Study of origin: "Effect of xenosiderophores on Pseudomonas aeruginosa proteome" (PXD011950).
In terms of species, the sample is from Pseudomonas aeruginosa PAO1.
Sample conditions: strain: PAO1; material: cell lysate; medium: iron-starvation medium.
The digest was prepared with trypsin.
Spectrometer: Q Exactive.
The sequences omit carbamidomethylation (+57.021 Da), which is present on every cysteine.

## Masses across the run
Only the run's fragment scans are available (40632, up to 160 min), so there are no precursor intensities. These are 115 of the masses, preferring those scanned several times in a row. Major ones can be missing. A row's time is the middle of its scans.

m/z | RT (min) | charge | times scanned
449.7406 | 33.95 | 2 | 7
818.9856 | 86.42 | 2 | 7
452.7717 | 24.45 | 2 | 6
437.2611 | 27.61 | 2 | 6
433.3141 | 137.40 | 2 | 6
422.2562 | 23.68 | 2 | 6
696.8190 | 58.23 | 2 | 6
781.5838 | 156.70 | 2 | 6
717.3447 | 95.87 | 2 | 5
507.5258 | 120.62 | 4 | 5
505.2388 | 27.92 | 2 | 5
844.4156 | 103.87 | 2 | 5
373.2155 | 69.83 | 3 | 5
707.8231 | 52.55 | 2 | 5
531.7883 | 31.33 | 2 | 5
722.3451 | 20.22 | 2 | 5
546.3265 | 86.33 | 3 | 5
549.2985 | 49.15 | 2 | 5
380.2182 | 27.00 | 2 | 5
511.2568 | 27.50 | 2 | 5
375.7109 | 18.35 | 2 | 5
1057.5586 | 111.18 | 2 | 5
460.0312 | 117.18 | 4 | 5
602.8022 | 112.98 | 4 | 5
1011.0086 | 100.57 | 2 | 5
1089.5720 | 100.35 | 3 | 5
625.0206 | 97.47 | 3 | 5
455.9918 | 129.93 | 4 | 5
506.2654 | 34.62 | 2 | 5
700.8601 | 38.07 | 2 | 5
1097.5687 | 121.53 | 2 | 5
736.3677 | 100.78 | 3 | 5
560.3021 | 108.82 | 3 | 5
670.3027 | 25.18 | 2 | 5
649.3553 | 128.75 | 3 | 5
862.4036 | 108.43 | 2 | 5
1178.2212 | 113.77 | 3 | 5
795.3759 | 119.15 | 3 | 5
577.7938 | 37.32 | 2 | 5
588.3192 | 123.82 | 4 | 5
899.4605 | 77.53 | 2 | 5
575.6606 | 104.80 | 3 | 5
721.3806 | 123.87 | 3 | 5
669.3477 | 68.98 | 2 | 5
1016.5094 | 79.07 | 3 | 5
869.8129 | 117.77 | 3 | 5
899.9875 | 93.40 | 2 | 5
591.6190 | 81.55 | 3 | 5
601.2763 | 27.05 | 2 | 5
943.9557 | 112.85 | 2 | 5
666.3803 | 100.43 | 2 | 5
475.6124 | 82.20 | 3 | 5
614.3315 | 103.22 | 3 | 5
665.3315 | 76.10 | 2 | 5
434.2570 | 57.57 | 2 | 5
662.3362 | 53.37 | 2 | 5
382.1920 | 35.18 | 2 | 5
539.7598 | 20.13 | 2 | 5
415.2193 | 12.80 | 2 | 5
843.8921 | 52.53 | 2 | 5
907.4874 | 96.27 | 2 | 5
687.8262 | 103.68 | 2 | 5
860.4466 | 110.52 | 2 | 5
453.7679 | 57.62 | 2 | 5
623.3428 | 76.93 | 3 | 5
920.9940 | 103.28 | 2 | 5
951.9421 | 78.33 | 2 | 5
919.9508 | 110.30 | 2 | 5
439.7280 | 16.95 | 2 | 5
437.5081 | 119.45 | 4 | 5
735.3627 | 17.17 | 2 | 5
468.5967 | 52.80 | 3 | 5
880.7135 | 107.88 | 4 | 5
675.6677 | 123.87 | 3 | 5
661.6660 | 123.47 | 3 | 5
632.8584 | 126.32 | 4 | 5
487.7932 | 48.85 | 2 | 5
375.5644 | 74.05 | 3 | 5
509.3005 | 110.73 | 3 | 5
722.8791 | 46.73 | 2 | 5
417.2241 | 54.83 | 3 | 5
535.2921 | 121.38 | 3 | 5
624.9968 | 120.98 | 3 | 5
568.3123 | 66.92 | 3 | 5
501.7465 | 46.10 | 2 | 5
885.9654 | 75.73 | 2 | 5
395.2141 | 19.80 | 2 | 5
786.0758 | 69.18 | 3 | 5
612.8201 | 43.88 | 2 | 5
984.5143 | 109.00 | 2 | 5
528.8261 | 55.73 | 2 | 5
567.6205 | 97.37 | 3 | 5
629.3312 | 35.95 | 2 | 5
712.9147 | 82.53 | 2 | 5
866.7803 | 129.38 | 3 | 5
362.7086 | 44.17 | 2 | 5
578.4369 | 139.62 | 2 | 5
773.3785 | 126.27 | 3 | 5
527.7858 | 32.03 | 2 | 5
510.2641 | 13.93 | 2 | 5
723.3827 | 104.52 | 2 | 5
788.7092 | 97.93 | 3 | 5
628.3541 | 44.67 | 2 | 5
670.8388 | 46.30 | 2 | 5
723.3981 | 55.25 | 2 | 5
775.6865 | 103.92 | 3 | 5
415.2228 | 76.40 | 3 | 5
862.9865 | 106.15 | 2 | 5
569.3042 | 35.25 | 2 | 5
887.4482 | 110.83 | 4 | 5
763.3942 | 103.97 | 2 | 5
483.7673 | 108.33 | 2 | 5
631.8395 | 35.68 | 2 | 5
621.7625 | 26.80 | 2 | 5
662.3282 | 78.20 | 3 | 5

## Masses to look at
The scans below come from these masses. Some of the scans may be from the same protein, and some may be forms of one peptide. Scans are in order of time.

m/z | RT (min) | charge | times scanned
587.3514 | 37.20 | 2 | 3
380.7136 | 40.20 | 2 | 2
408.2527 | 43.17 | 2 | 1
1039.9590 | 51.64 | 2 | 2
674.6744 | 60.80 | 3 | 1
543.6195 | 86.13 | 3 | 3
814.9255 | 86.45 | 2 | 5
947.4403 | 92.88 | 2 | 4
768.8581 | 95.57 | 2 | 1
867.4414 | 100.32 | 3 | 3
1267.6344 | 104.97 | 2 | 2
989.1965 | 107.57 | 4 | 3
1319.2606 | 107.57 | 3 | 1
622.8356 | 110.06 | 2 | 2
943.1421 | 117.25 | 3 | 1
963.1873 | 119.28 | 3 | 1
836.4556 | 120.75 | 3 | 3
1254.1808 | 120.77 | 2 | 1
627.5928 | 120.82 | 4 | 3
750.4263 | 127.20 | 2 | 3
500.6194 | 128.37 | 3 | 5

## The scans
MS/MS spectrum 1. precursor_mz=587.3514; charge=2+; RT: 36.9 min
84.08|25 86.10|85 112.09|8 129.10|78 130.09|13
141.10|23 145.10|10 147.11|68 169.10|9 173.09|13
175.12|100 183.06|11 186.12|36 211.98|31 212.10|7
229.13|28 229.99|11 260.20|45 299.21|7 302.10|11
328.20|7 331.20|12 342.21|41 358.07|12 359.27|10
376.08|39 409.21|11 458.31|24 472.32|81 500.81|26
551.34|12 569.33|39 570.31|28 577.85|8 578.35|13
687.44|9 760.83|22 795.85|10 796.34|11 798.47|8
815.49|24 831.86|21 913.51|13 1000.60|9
Assigned peaks: {"84.08": "imm K-NH3", "86.10": "imm L/I", "129.10": "y1-H2O+", "130.09": "y1-NH3+", "145.10": "a2+", "147.11": "y1+", "173.09": "b2+", "212.10": "b3-H2O+", "260.20": "y2+", "359.27": "y3+", "500.81": "y9++", "551.34": "y10++", "577.85": "prec-H2O++", "578.35": "prec-NH3++", "687.44": "y6+", "798.47": "y7-NH3+", "815.49": "y7+", "913.51": "b9+", "1000.60": "y9+"}
Shortlist:
* ATGKQQSIVIK selected as M+1	strong, 90%

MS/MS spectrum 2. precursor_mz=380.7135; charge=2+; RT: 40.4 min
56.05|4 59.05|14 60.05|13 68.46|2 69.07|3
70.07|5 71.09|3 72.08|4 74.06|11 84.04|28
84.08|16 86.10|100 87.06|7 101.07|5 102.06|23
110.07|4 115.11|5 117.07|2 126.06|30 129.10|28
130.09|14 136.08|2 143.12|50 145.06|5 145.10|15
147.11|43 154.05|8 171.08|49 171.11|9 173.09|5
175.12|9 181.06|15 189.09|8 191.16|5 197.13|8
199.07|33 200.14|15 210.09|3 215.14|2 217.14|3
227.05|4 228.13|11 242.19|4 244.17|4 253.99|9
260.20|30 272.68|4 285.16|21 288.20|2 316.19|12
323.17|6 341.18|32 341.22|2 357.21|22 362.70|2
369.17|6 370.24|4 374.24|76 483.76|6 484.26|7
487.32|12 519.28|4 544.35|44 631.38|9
Assigned peaks: {"60.05": "imm S", "84.04": "imm E-H2O", "84.08": "imm K-NH3", "86.10": "imm L/I", "87.06": "imm N", "102.06": "a1+", "117.07": "int. SG-CO", "129.10": "y1-H2O+", "130.09": "y1-NH3+", "143.12": "int. GI-CO", "145.06": "int. SG", "147.11": "y1+", "171.11": "int. GI", "189.09": "a2+", "199.07": "b2-H2O+", "200.14": "int. IN-CO", "228.13": "int. IN", "242.19": "y2-H2O+", "244.17": "y4++", "260.20": "y2+", "272.68": "y5++", "285.16": "int. GIN", "316.19": "y6++", "357.21": "y3-NH3+", "369.17": "b4-H2O+", "374.24": "y3+", "487.32": "y4+", "544.35": "y5+", "631.38": "y6+"}
Shortlist:
* ESGINLK	very strong, 99%

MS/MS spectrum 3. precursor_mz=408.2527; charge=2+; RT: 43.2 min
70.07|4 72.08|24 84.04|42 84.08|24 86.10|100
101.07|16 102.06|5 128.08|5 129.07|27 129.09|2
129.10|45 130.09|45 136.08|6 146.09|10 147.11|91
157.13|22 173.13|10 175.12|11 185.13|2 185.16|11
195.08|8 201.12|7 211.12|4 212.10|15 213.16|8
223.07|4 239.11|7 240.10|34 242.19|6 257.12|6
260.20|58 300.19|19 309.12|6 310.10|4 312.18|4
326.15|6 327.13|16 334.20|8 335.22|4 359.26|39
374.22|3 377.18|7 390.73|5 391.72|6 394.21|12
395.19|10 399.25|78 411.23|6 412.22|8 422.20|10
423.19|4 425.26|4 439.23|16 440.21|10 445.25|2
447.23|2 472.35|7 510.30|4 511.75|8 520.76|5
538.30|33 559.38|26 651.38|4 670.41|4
Assigned peaks: {"72.08": "imm V", "84.04": "imm Q-NH3", "84.08": "imm K-NH3", "86.10": "imm L/I", "101.07": "a1+", "129.10": "y1-H2O+", "130.09": "y1-NH3+", "147.11": "y1+", "173.13": "int. SI-CO", "185.16": "int. IV-CO", "201.12": "int. SI", "213.16": "int. IV", "239.11": "b2-H2O+", "240.10": "b2-NH3+", "242.19": "y2-H2O+", "257.12": "b2+", "260.20": "y2+", "300.19": "int. SIV", "326.15": "b3-H2O+", "327.13": "b3-NH3+", "335.22": "y6-H2O++", "359.26": "y3+", "399.25": "prec-H2O++", "439.23": "b4-H2O+", "440.21": "b4-NH3+", "472.35": "y4+", "538.30": "b5-H2O+", "559.38": "y5+", "651.38": "b6-H2O+", "670.41": "y6-NH3+"}
Shortlist:
* QQSIVIK	very strong, 99%

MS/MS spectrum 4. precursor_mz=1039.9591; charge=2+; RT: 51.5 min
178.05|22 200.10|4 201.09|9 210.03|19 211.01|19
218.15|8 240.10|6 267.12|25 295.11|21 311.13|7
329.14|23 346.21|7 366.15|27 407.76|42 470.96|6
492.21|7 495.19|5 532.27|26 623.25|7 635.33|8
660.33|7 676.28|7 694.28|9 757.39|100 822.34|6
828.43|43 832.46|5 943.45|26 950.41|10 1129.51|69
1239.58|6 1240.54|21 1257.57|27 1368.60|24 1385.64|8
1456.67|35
Assigned peaks: {"200.10": "int. QA", "201.09": "int. AE", "218.15": "y2+", "267.12": "a2+", "295.11": "b2+", "311.13": "int. AEQ-H2O", "329.14": "int. AEQ", "346.21": "y3+", "366.15": "b3+", "492.21": "int. YAEQ", "495.19": "b4+", "532.27": "y5+", "623.25": "b5+", "660.33": "y6+", "676.28": "b6-H2O+", "694.28": "b6+", "757.39": "y7+", "822.34": "b7+", "828.43": "y8+", "943.45": "y9+", "950.41": "b8+", "1129.51": "y11+", "1240.54": "y12-NH3+", "1257.57": "y12+", "1368.60": "y13-NH3+", "1385.64": "y13+", "1456.67": "y14+"}
Shortlist:
* MYAEQAQQGEDAPQGEQAK	very strong, 99%

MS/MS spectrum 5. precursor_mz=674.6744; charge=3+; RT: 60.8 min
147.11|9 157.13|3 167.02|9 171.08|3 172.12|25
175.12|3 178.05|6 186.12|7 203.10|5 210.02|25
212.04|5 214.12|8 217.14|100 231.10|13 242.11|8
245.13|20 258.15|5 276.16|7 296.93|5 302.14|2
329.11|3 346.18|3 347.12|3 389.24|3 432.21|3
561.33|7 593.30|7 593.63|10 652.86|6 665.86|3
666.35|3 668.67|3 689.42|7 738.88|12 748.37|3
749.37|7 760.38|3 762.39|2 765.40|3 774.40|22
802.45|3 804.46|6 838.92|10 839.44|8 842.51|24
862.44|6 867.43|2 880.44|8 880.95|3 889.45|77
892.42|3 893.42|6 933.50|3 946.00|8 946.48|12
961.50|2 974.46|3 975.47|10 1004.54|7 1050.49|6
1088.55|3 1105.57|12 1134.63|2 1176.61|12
Assigned peaks: {"147.11": "y1+", "203.10": "int. TE-CO", "217.14": "a2+", "231.10": "int. TE", "245.13": "b2+", "258.15": "y2-H2O+", "276.16": "y2+", "302.14": "int. TEA", "346.18": "b3+", "389.24": "y3+", "561.33": "y5+", "593.30": "y17+++", "652.86": "y12++", "668.67": "prec-H2O+++", "689.42": "y6+", "738.88": "y14++", "765.40": "y15-H2O++", "774.40": "y15++", "804.46": "y7+", "838.92": "y16++", "880.44": "y17-H2O++", "880.95": "y17-NH3++", "889.45": "y17++", "933.50": "y8+", "946.00": "y18++", "1004.54": "y9+", "1088.55": "y10-NH3+", "1105.57": "y10+", "1176.61": "y11+"}
Shortlist:
* MITEAGDKATAEDKATIEK	very strong, 99%

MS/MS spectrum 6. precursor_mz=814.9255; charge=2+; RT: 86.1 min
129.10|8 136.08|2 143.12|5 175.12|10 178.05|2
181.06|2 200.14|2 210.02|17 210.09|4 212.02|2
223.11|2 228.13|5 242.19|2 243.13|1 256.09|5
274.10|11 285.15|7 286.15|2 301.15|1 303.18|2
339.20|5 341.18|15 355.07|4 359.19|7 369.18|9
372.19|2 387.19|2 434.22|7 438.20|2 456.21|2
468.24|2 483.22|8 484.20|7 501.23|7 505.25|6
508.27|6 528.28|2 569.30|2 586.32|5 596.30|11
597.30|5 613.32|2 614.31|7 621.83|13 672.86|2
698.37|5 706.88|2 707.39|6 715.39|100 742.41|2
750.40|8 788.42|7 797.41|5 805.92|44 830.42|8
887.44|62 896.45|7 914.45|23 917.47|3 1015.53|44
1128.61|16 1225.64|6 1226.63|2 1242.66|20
Relative to scan 2, this peptide measures about 868.42 Da heavier. Shifted by that mass, divided by the ion's charge: scan 2's y1+ to 1015.53 (y9+ here), y2+ to 1128.61 (y10+ here), y3+ to 1242.66 (y11+ here), y5++ to 706.88 (y13++ here), y6++ to 750.40 (y14++ here).
Assigned peaks: {"175.12": "y1+", "200.14": "int. IN-CO", "228.13": "int. IN", "242.19": "int. LK", "256.09": "b3-H2O+", "274.10": "b3+", "285.15": "int. GIN", "286.15": "y2-NH3+", "301.15": "int. KGD", "303.18": "y2+", "359.19": "a4+", "369.18": "b4-H2O+", "372.19": "int. SGIN", "387.19": "b4+", "434.22": "y3+", "483.22": "b5-H2O+", "484.20": "b5-NH3+", "501.23": "b5+", "505.25": "y4+", "508.27": "y9++", "586.32": "a6+", "596.30": "b6-H2O+", "613.32": "y11-NH3++", "614.31": "b6+", "621.83": "y11++", "698.37": "y6-NH3+", "706.88": "y13++", "715.39": "y6+", "742.41": "b7+", "750.40": "y14++", "805.92": "prec-H2O++", "830.42": "y7+", "887.44": "y8+", "896.45": "b9-H2O+", "914.45": "b9+", "1015.53": "y9+", "1128.61": "y10+", "1225.64": "y11-NH3+", "1242.66": "y11+"}
Shortlist:
* ESGINLKGDPLAMQR	very strong, 99%

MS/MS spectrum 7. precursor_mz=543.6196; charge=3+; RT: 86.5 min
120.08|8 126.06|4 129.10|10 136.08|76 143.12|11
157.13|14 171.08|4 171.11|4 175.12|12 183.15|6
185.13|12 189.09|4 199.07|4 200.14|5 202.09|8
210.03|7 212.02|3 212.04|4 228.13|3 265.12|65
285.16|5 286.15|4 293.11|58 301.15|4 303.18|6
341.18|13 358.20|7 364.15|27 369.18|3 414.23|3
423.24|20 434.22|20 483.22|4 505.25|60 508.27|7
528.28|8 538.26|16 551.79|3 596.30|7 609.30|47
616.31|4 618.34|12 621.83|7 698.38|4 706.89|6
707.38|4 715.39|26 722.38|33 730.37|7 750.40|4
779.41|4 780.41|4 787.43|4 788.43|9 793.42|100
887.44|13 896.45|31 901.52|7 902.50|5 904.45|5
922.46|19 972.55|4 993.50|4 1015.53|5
The same neutral mass as scan 6, at another charge and at about the same time. Shared peaks include scan 6's y4+, y6+, y8+, y9+, y9++, y11++, y13++ and y14++.
Assigned peaks: {"175.12": "y1+", "189.09": "a2+", "199.07": "b2-H2O+", "285.16": "int. GIN", "286.15": "y2-NH3+", "301.15": "int. KGD", "303.18": "y2+", "358.20": "y6++", "369.18": "b4-H2O+", "414.23": "int. LKGD", "434.22": "y3+", "483.22": "b5-H2O+", "505.25": "y4+", "508.27": "y9++", "596.30": "b6-H2O+", "618.34": "y5+", "621.83": "y11++", "698.38": "y13-NH3++", "706.89": "y13++", "715.39": "y6+", "750.40": "y14++", "887.44": "y8+", "896.45": "b9-H2O+", "993.50": "b10-H2O+", "1015.53": "y9+"}
Shortlist:
* ESGINLKGDPLAMQR	very strong, 99%

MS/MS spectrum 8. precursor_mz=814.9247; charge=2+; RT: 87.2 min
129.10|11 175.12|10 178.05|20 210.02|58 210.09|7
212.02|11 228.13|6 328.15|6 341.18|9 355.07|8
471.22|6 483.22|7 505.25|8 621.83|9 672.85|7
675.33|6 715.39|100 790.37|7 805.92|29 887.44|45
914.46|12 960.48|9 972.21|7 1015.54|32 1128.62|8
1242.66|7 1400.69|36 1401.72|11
The same precursor as scan 6. The peaks in common include scan 6's y1+, y4+, y6+, y8+, y9+, y10+, y11+ and y11++.
Assigned peaks: {"175.12": "y1+", "228.13": "int. IN", "483.22": "b5-H2O+", "505.25": "y4+", "621.83": "y11++", "715.39": "y6+", "805.92": "prec-H2O++", "887.44": "y8+", "914.46": "b9+", "1015.54": "y9+", "1128.62": "y10+", "1242.66": "y11+"}
Shortlist:
* ESGINLKGDPLAMQR	very strong, 99%

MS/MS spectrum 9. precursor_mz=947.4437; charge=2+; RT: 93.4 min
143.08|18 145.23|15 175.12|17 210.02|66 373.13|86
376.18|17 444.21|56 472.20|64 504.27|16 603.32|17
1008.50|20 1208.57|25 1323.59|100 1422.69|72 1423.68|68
Assigned peaks: {"143.08": "b2+", "373.13": "b4+", "376.18": "y3+", "444.21": "a5+", "472.20": "b5+", "504.27": "y4+", "1008.50": "y8+", "1208.57": "y10+", "1323.59": "y11+", "1422.69": "y12+"}
Shortlist:
* AADDVVDAEFEEVKDNK	very strong, 99%

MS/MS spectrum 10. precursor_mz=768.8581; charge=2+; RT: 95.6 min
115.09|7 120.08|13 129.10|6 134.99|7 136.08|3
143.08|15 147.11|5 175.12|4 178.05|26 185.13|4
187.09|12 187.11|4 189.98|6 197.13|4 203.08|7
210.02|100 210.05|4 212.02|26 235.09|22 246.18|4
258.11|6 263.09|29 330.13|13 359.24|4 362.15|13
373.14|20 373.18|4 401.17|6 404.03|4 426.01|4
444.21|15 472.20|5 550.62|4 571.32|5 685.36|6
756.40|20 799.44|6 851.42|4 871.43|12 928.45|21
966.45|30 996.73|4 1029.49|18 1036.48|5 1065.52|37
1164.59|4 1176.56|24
Compared with scan 9, this peptide measures about 357.17 Da lighter. The peaks in common include scan 9's b2+, b4+ and b5+. Shifted by that mass: scan 9's y12+ to 1065.52 (y9+ here).
Assigned peaks: {"115.09": "a2+", "120.08": "imm F", "129.10": "y1-H2O+", "143.08": "b2+", "147.11": "y1+", "246.18": "y2+", "258.11": "b3+", "330.13": "int. DDV", "373.14": "b4+", "401.17": "int. ADDV", "444.21": "a5+", "472.20": "b5+", "851.42": "y7+", "966.45": "y8+", "1065.52": "y9+", "1164.59": "y10+"}
Shortlist:
* AADDVVDAEFEEVK	very strong, 99%

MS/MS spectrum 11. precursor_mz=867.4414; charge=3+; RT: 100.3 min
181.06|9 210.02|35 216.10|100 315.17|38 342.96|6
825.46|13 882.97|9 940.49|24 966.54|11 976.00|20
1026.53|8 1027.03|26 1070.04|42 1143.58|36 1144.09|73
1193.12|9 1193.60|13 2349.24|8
Assigned peaks: {"216.10": "b2+", "315.17": "b3+", "825.46": "y15++", "882.97": "y16++", "940.49": "y17++", "966.54": "y8+", "976.00": "y18++", "1026.53": "y19++", "1070.04": "y20++", "1143.58": "y21++", "1144.09": "y21++ 13C", "1193.12": "y22++"}
Shortlist:
* SQVFSTADDNQGAVTIHVLQGERK	strong, 90%

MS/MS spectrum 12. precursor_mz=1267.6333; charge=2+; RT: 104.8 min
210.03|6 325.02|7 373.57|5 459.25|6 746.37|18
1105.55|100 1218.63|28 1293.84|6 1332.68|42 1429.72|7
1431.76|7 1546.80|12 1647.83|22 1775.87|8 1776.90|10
Assigned peaks: {"459.25": "y5+", "746.37": "y8+", "1105.55": "y11+", "1218.63": "y12+", "1332.68": "y13+", "1429.72": "b13+", "1431.76": "y14+", "1546.80": "y15+", "1647.83": "y16+", "1775.87": "y17+"}
Shortlist:
* IELSSTQQTDVNLPYVTADASGPK	strong, 90%

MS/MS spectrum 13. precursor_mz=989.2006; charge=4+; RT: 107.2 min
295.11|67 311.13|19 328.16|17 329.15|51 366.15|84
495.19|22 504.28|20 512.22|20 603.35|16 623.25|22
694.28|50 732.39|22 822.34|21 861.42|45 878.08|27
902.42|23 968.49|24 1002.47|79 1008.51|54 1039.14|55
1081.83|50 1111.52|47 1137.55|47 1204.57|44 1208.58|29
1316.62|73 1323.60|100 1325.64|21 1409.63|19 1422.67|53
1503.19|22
Relative to scan 4, the neutral mass is about 1874.87 Da heavier. The peaks in common include scan 4's b2+, b3+, b4+, b5+, b6+ and b7+.
Assigned peaks: {"295.11": "b2+", "311.13": "int. AEQ-H2O", "328.16": "int. QAQ", "329.15": "int. AEQ", "366.15": "b3+", "495.19": "b4+", "504.28": "y4+", "603.35": "y5+", "623.25": "b5+", "694.28": "b6+", "732.39": "y6+", "822.34": "b7+", "861.42": "y7+", "878.08": "y24+++", "1002.47": "y18-H2O++", "1008.51": "y8+", "1137.55": "y9+", "1208.58": "y10+", "1316.62": "y24++", "1323.60": "y11+", "1422.67": "y12+"}
Shortlist:
* MYAEQAQQGEDAPQGEQAKAADDVVDAEFEEVKDNK	strong, 90%

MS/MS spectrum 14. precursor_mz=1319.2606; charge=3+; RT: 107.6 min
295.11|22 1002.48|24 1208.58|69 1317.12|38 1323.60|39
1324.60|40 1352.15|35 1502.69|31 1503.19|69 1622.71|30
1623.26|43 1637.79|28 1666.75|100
Assigned peaks: {"295.11": "b2+", "1002.48": "y18-H2O++", "1208.58": "y10+", "1323.60": "y11+", "1324.60": "y11+ 13C", "1352.15": "y25++", "1502.69": "y28++", "1503.19": "y28++ 13C"}
Shortlist:
* MYAEQAQQGEDAPQGEQAKAADDVVDAEFEEVKDNK selected as M+2	very weak, 25%
* MYAEQAQQGEDAPQ(deam)GEQAKAADDVVDAEFEEVKDNK selected as M+1	very weak, 10%
* MYAEQAQQGEDAPQGEQ(deam)AKAADDVVDAEFEEVKDNK selected as M+1	very weak, 10%
* none of these	weak, 55%
The extra dalton could be deamidation or an isotope peak.

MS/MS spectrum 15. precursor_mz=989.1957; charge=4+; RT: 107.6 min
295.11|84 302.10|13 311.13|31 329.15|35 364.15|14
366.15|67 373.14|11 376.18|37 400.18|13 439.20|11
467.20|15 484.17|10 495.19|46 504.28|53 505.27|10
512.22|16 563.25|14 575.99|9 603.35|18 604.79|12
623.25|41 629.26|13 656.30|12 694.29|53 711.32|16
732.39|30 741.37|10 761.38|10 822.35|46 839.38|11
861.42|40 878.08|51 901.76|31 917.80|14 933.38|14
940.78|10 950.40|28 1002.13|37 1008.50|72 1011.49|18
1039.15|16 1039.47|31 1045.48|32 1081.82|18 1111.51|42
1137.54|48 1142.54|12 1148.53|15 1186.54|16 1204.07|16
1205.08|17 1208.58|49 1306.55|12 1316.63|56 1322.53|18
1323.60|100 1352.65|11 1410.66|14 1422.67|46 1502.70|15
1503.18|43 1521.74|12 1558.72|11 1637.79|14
Same precursor as scan 13 and at about the same time. Recurring here: scan 13's y7+, y8+, y9+, y10+, y11+, y12+, y24++ and y24+++.
Assigned peaks: {"295.11": "b2+", "302.10": "int. GED", "311.13": "int. AEQ-H2O", "329.15": "int. AEQ", "364.15": "int. YAE", "366.15": "b3+", "373.14": "int. GEDA", "376.18": "y3+", "400.18": "int. AEQA", "467.20": "a4+", "495.19": "b4+", "504.28": "y4+", "603.35": "y5+", "604.79": "y10++", "623.25": "b5+", "694.29": "b6+", "732.39": "y6+", "761.38": "y13++", "822.35": "b7+", "861.42": "y7+", "878.08": "y24+++", "901.76": "y25+++", "933.38": "b8-NH3+", "950.40": "b8+", "1002.13": "y28+++", "1008.50": "y8+", "1011.49": "y18++", "1137.54": "y9+", "1204.07": "y22++", "1208.58": "y10+", "1316.63": "y24++", "1322.53": "b12+", "1323.60": "y11+", "1422.67": "y12+", "1502.70": "y28++", "1521.74": "y13+"}
Shortlist:
* MYAEQAQQGEDAPQGEQAKAADDVVDAEFEEVKDNK	very strong, 99%

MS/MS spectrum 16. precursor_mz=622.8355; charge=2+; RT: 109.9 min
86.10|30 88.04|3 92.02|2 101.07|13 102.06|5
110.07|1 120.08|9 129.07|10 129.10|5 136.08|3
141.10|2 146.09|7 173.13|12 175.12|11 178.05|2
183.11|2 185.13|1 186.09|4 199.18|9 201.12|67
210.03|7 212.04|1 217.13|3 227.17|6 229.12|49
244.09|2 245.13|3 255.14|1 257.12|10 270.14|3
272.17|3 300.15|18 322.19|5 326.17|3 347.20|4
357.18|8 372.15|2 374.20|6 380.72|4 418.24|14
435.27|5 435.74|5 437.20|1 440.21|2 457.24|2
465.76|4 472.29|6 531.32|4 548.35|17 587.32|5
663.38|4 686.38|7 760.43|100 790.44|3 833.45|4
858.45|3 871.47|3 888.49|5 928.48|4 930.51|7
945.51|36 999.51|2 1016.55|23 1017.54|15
Assigned peaks: {"86.10": "imm L/I", "88.04": "a1+", "101.07": "imm Q", "120.08": "imm F", "129.07": "int. AG", "175.12": "y1+", "185.13": "int. LA", "186.09": "int. GQ", "199.18": "int. LL-CO", "201.12": "a2+", "227.17": "int. LL", "229.12": "b2+", "257.12": "int. AGQ", "300.15": "b3+", "322.19": "y2+", "326.17": "int. PDL", "357.18": "b4+", "380.72": "y6++", "418.24": "y3-NH3+", "435.27": "y3+", "435.74": "y7-H2O++", "531.32": "y4-NH3+", "548.35": "y4+", "663.38": "y5+", "760.43": "y6+", "871.47": "y7-NH3+", "888.49": "y7+", "928.48": "y8-NH3+", "945.51": "y8+", "1016.55": "y9+"}
Shortlist:
* DLAGQPDLLFR	very strong, 99%

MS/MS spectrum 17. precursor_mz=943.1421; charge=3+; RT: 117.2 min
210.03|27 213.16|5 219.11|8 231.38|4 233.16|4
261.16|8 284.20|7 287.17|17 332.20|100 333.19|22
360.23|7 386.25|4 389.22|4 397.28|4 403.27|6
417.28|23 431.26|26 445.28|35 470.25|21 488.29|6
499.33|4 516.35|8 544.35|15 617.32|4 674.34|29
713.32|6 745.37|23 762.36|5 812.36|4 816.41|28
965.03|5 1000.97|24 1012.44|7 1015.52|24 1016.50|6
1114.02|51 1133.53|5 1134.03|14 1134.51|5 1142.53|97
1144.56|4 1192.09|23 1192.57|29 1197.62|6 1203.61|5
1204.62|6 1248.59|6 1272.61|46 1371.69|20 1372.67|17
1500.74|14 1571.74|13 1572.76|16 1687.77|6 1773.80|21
Assigned peaks: {"213.16": "int. LV", "219.11": "int. AF", "233.16": "int. FL-CO", "261.16": "int. FL", "332.20": "b3+", "333.19": "y3+", "360.23": "int. FLV", "417.28": "a4+", "431.26": "int. AFLV", "445.28": "b4+", "470.25": "y4+", "516.35": "a5+", "544.35": "b5+", "617.32": "y5+", "674.34": "y6+", "745.37": "y7+", "816.41": "y8+", "1000.97": "y20++", "1015.52": "y10+", "1114.02": "y22++", "1133.53": "y23-H2O++", "1134.03": "y23-NH3++", "1142.53": "y23++", "1192.09": "y24++", "1248.59": "y25++", "1272.61": "y12+", "1371.69": "y13+", "1500.74": "y14+", "1571.74": "y15+", "1773.80": "y17+"}
Shortlist:
* LAFLVGPEGGLSDAEVEQAQAAGFHSAR	very strong, 98%

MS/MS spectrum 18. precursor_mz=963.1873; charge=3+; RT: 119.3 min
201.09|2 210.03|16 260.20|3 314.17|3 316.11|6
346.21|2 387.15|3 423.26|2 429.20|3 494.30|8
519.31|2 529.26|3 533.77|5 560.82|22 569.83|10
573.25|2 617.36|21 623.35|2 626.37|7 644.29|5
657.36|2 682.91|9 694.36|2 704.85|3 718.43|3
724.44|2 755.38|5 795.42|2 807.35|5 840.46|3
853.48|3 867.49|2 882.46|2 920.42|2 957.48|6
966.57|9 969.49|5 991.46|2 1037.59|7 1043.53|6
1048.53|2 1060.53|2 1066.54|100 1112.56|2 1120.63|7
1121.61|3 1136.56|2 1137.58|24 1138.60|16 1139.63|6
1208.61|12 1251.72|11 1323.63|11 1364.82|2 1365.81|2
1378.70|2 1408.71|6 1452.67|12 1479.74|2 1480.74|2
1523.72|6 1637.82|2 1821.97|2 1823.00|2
Assigned peaks: {"201.09": "int. AE", "260.20": "y2+", "314.17": "b3+", "316.11": "int. AED", "387.15": "int. AEDA", "423.26": "y3+", "429.20": "int. LAED", "494.30": "y4+", "519.31": "b10++", "529.26": "b5+", "533.77": "y10++", "560.82": "b11-H2O++", "569.83": "b11++", "573.25": "int. PSSTAE", "617.36": "b12-H2O++", "623.35": "y5+", "626.37": "b12++", "657.36": "b6+", "682.91": "b13++", "694.36": "y6+", "718.43": "b14++", "795.42": "y7+", "840.46": "b16++", "867.49": "b8+", "882.46": "y8+", "966.57": "b9+", "969.49": "y9+", "1037.59": "b10+", "1048.53": "y10-H2O+", "1066.54": "y10+", "1120.63": "b11-H2O+", "1121.61": "b11-NH3+", "1137.58": "y11+", "1208.61": "y12+", "1251.72": "b12+", "1323.63": "y13+", "1364.82": "b13+", "1378.70": "y27-H2O++", "1452.67": "y14+", "1523.72": "y15+", "1821.97": "b18+"}
Shortlist:
* LAESQKPLVATLLAEDAAPSSTAEAYLK	strong, 90%

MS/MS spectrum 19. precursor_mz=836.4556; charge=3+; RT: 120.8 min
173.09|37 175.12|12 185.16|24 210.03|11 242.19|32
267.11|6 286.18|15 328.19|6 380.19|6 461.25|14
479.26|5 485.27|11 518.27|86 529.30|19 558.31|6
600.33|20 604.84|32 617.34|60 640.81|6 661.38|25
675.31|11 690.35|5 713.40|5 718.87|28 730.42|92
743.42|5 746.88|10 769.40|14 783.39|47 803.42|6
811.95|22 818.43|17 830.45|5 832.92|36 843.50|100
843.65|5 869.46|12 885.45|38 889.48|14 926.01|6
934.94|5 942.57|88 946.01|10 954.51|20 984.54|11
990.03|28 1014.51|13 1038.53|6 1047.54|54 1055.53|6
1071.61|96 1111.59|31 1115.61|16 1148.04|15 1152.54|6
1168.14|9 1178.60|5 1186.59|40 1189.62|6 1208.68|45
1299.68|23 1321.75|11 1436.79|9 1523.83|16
Assigned peaks: {"173.09": "b2+", "175.12": "y1+", "242.19": "int. LK", "267.11": "int. HE", "286.18": "b3+", "328.19": "int. LDV", "380.19": "int. IHE", "461.25": "y4+", "479.26": "int. IHEV", "518.27": "y5+", "529.30": "b5+", "600.33": "b6+", "604.84": "y11++", "617.34": "y6+", "661.38": "y12++", "713.40": "y7-NH3+", "718.87": "b14++", "730.42": "y7+", "783.39": "b15++", "803.42": "y15-NH3++", "811.95": "y15++", "830.45": "prec-H2O+++", "832.92": "b16++", "843.50": "y8+", "869.46": "y16++", "889.48": "b17++", "926.01": "y17++", "942.57": "y9+", "946.01": "b18++", "954.51": "y18++", "984.54": "b10+", "990.03": "y19++", "1038.53": "y20-H2O++", "1047.54": "y20++", "1071.61": "y10+", "1111.59": "y21++", "1168.14": "y22++", "1186.59": "b12+", "1208.68": "y11+", "1299.68": "b13+", "1321.75": "y12+", "1436.79": "y13+", "1523.83": "y14+"}
Shortlist:
* TALKDAGLDVSDIHEVILVGGQTR	very strong, 99%

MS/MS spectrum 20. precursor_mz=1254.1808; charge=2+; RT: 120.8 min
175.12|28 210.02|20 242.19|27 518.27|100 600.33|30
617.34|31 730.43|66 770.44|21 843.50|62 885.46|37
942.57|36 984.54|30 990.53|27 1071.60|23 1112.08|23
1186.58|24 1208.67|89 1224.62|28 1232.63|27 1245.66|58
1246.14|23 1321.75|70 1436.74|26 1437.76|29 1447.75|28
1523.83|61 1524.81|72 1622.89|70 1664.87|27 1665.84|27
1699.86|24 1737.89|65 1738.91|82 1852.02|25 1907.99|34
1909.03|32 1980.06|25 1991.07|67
Same neutral mass as scan 19, at another charge and at about the same time. Recurring here: scan 19's y6+, y7+, y8+, y9+, y10+, y11+, y12+ and y14+.
Assigned peaks: {"175.12": "y1+", "242.19": "int. LK", "518.27": "y5+", "600.33": "b6+", "617.34": "y6+", "730.43": "y7+", "770.44": "b8+", "843.50": "y8+", "885.46": "b9+", "942.57": "y9+", "984.54": "b10+", "1071.60": "y10+", "1186.58": "b12+", "1208.67": "y11+", "1245.66": "prec-NH3++", "1321.75": "y12+", "1436.74": "b14+", "1523.83": "y14+", "1622.89": "y15+", "1664.87": "b16+", "1737.89": "y16+", "1738.91": "y16+ 13C", "1907.99": "y18+"}
Shortlist:
* TALKDAGLDVSDIHEVILVGGQTR	very strong, 99%

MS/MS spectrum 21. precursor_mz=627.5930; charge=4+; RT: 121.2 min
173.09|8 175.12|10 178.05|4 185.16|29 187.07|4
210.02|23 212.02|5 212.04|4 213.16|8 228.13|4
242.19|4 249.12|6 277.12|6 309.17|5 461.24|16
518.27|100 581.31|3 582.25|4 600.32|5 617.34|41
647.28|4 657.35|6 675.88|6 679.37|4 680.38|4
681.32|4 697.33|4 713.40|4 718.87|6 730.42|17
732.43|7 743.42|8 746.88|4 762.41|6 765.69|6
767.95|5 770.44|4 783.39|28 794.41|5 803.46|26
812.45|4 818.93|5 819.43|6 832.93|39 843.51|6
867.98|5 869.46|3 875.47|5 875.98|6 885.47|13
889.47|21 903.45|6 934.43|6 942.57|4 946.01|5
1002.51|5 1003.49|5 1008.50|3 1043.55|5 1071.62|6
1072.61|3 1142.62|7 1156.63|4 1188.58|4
The same neutral mass as scan 19, in a different charge state and at about the same time. The peaks in common include that scan's y4+, y5+, y6+, y7+, y8+, y9+, y10+ and y16++.
Assigned peaks: {"173.09": "b2+", "175.12": "y1+", "185.16": "int. VI-CO", "187.07": "int. DA", "213.16": "int. VI", "242.19": "int. LK", "309.17": "y6++", "461.24": "y4+", "518.27": "y5+", "617.34": "y6+", "657.35": "b7+", "713.40": "y7-NH3+", "718.87": "b14++", "730.42": "y7+", "762.41": "y14++", "770.44": "b8+", "783.39": "b15++", "832.93": "b16++", "843.51": "y8+", "869.46": "y16++", "885.47": "b9+", "889.47": "b17++", "942.57": "y9+", "946.01": "b18++", "1071.62": "y10+"}
Shortlist:
* TALKDAGLDVSDIHEVILVGGQTR	very strong, 99%

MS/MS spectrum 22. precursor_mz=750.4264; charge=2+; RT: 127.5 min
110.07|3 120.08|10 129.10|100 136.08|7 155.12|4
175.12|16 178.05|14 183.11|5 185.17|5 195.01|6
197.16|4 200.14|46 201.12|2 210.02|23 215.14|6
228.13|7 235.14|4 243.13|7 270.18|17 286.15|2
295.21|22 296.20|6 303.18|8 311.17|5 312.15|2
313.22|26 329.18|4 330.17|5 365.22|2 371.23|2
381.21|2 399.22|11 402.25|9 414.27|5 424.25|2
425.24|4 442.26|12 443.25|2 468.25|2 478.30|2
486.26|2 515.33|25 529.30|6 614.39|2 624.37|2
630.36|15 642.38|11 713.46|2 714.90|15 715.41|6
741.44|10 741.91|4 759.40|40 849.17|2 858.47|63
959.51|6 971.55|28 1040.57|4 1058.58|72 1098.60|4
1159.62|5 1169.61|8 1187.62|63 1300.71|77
Assigned peaks: {"175.12": "y1+", "183.11": "b2-NH3+", "200.14": "b2+", "201.12": "int. SL", "215.14": "int. LE-CO", "228.13": "int. VQ", "243.13": "int. LE", "286.15": "y2-NH3+", "295.21": "b3-H2O+", "296.20": "b3-NH3+", "303.18": "y2+", "312.15": "int. LES-H2O", "313.22": "b3+", "330.17": "int. LES", "371.23": "b7++", "402.25": "y3+", "414.27": "a4+", "424.25": "b4-H2O+", "425.24": "b4-NH3+", "442.26": "b4+", "515.33": "y4+", "529.30": "b5+", "614.39": "a6+", "624.37": "b6-H2O+", "630.36": "y5+", "642.38": "b6+", "713.46": "a7+", "714.90": "y12++", "741.44": "b7+", "741.91": "prec-NH3++", "759.40": "y6+", "858.47": "y7+", "971.55": "y8+", "1040.57": "y9-H2O+", "1058.58": "y9+", "1098.60": "b10+", "1169.61": "y10-H2O+", "1187.62": "y10+", "1300.71": "y11+"}
Shortlist:
* AKLESLVEDLVQR	very strong, 99%

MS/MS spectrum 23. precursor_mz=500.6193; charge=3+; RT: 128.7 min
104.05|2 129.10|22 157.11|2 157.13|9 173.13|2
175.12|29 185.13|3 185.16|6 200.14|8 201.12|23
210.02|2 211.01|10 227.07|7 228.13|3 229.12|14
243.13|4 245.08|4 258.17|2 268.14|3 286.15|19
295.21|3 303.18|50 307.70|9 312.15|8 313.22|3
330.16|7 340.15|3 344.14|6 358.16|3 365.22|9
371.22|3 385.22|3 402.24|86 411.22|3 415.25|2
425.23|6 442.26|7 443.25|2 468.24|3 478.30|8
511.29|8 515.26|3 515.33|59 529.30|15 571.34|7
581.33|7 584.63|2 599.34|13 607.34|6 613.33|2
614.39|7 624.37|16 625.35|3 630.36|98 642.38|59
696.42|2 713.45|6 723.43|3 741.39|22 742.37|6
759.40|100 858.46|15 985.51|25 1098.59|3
Same neutral mass as scan 22, in a different charge state. Recurring here: that scan's b6+, y1+, y2+, y3+, y4+, y5+, y6+ and y7+.
Assigned peaks: {"157.11": "y1-H2O+", "173.13": "int. SL-CO", "175.12": "y1+", "200.14": "b2+", "201.12": "int. SL", "227.07": "int. ED-H2O", "228.13": "int. VQ", "229.12": "int. VE", "243.13": "int. LE", "245.08": "int. ED", "258.17": "y4++", "286.15": "y2-NH3+", "295.21": "b3-H2O+", "303.18": "y2+", "312.15": "int. LES-H2O", "313.22": "b3+", "330.16": "int. LES", "340.15": "int. EDL-H2O", "344.14": "int. VED", "358.16": "int. EDL", "385.22": "y3-NH3+", "402.24": "y3+", "425.23": "b4-NH3+", "442.26": "b4+", "511.29": "b5-H2O+", "515.33": "y4+", "529.30": "b5+", "599.34": "b11++", "613.33": "y5-NH3+", "614.39": "a6+", "624.37": "b6-H2O+", "625.35": "b6-NH3+", "630.36": "y5+", "642.38": "b6+", "723.43": "b7-H2O+", "741.39": "y6-H2O+", "742.37": "y6-NH3+", "759.40": "y6+", "858.46": "y7+", "985.51": "b9+"}
Shortlist:
* AKLESLVEDLVQR	very strong, 98%

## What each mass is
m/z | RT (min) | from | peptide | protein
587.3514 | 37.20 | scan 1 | ATGKQQSIVIK selected as M+1 | dnaK
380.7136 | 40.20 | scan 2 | ESGINLK | dnaK
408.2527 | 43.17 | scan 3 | QQSIVIK | dnaK
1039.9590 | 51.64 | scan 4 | MYAEQAQQGEDAPQGEQAK | dnaK
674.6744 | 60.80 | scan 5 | MITEAGDKATAEDKATIEK | dnaK
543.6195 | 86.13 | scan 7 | ESGINLKGDPLAMQR | dnaK
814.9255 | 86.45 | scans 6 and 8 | ESGINLKGDPLAMQR | dnaK
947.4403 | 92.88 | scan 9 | AADDVVDAEFEEVKDNK | dnaK
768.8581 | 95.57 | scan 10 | AADDVVDAEFEEVK | dnaK
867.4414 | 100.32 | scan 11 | SQVFSTADDNQGAVTIHVLQGERK | dnaK
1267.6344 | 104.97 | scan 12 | IELSSTQQTDVNLPYVTADASGPK | dnaK
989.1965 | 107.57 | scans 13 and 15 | MYAEQAQQGEDAPQGEQAKAADDVVDAEFEEVKDNK | dnaK
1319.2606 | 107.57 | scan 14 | MYAEQAQQGEDAPQGEQAKAADDVVDAEFEEVKDNK selected as M+2 (only a guess) | dnaK, if the peptide is right
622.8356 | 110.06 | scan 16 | DLAGQPDLLFR | dapD
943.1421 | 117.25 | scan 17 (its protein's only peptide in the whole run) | LAFLVGPEGGLSDAEVEQAQAAGFHSAR | Ribosomal RNA small subunit methyltransferase E (Q9I694) (rests on one peptide)
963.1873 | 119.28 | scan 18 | LAESQKPLVATLLAEDAAPSSTAEAYLK | dapD
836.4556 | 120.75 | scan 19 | TALKDAGLDVSDIHEVILVGGQTR | dnaK
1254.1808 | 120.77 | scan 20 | TALKDAGLDVSDIHEVILVGGQTR | dnaK
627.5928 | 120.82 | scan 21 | TALKDAGLDVSDIHEVILVGGQTR | dnaK
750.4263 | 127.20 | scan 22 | AKLESLVEDLVQR | dnaK
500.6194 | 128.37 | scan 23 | AKLESLVEDLVQR | dnaK

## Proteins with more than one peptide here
- Scans 1, 2, 3, 4, 5, 6, 7, 8, 9, 10, 11, 12, 13, 15, 19, 20, 21, 22 and 23: 13 peptides of Chaperone protein DnaK (dnaK, Q9HV43). These scans cover residues 247-261, 271-294, 303-315, 322-345, 423-446, 492-502, 549-567 and 602-637 of its 637 residues. Scan 14 may belong here too.
- Scans 16 and 18: 2 peptides of 2,3,4,5-tetrahydropyridine-2,6-dicarboxylate N-succinyltransferase (dapD, G3XD76). These scans cover residues 82-109 and 307-317 of its 344 residues.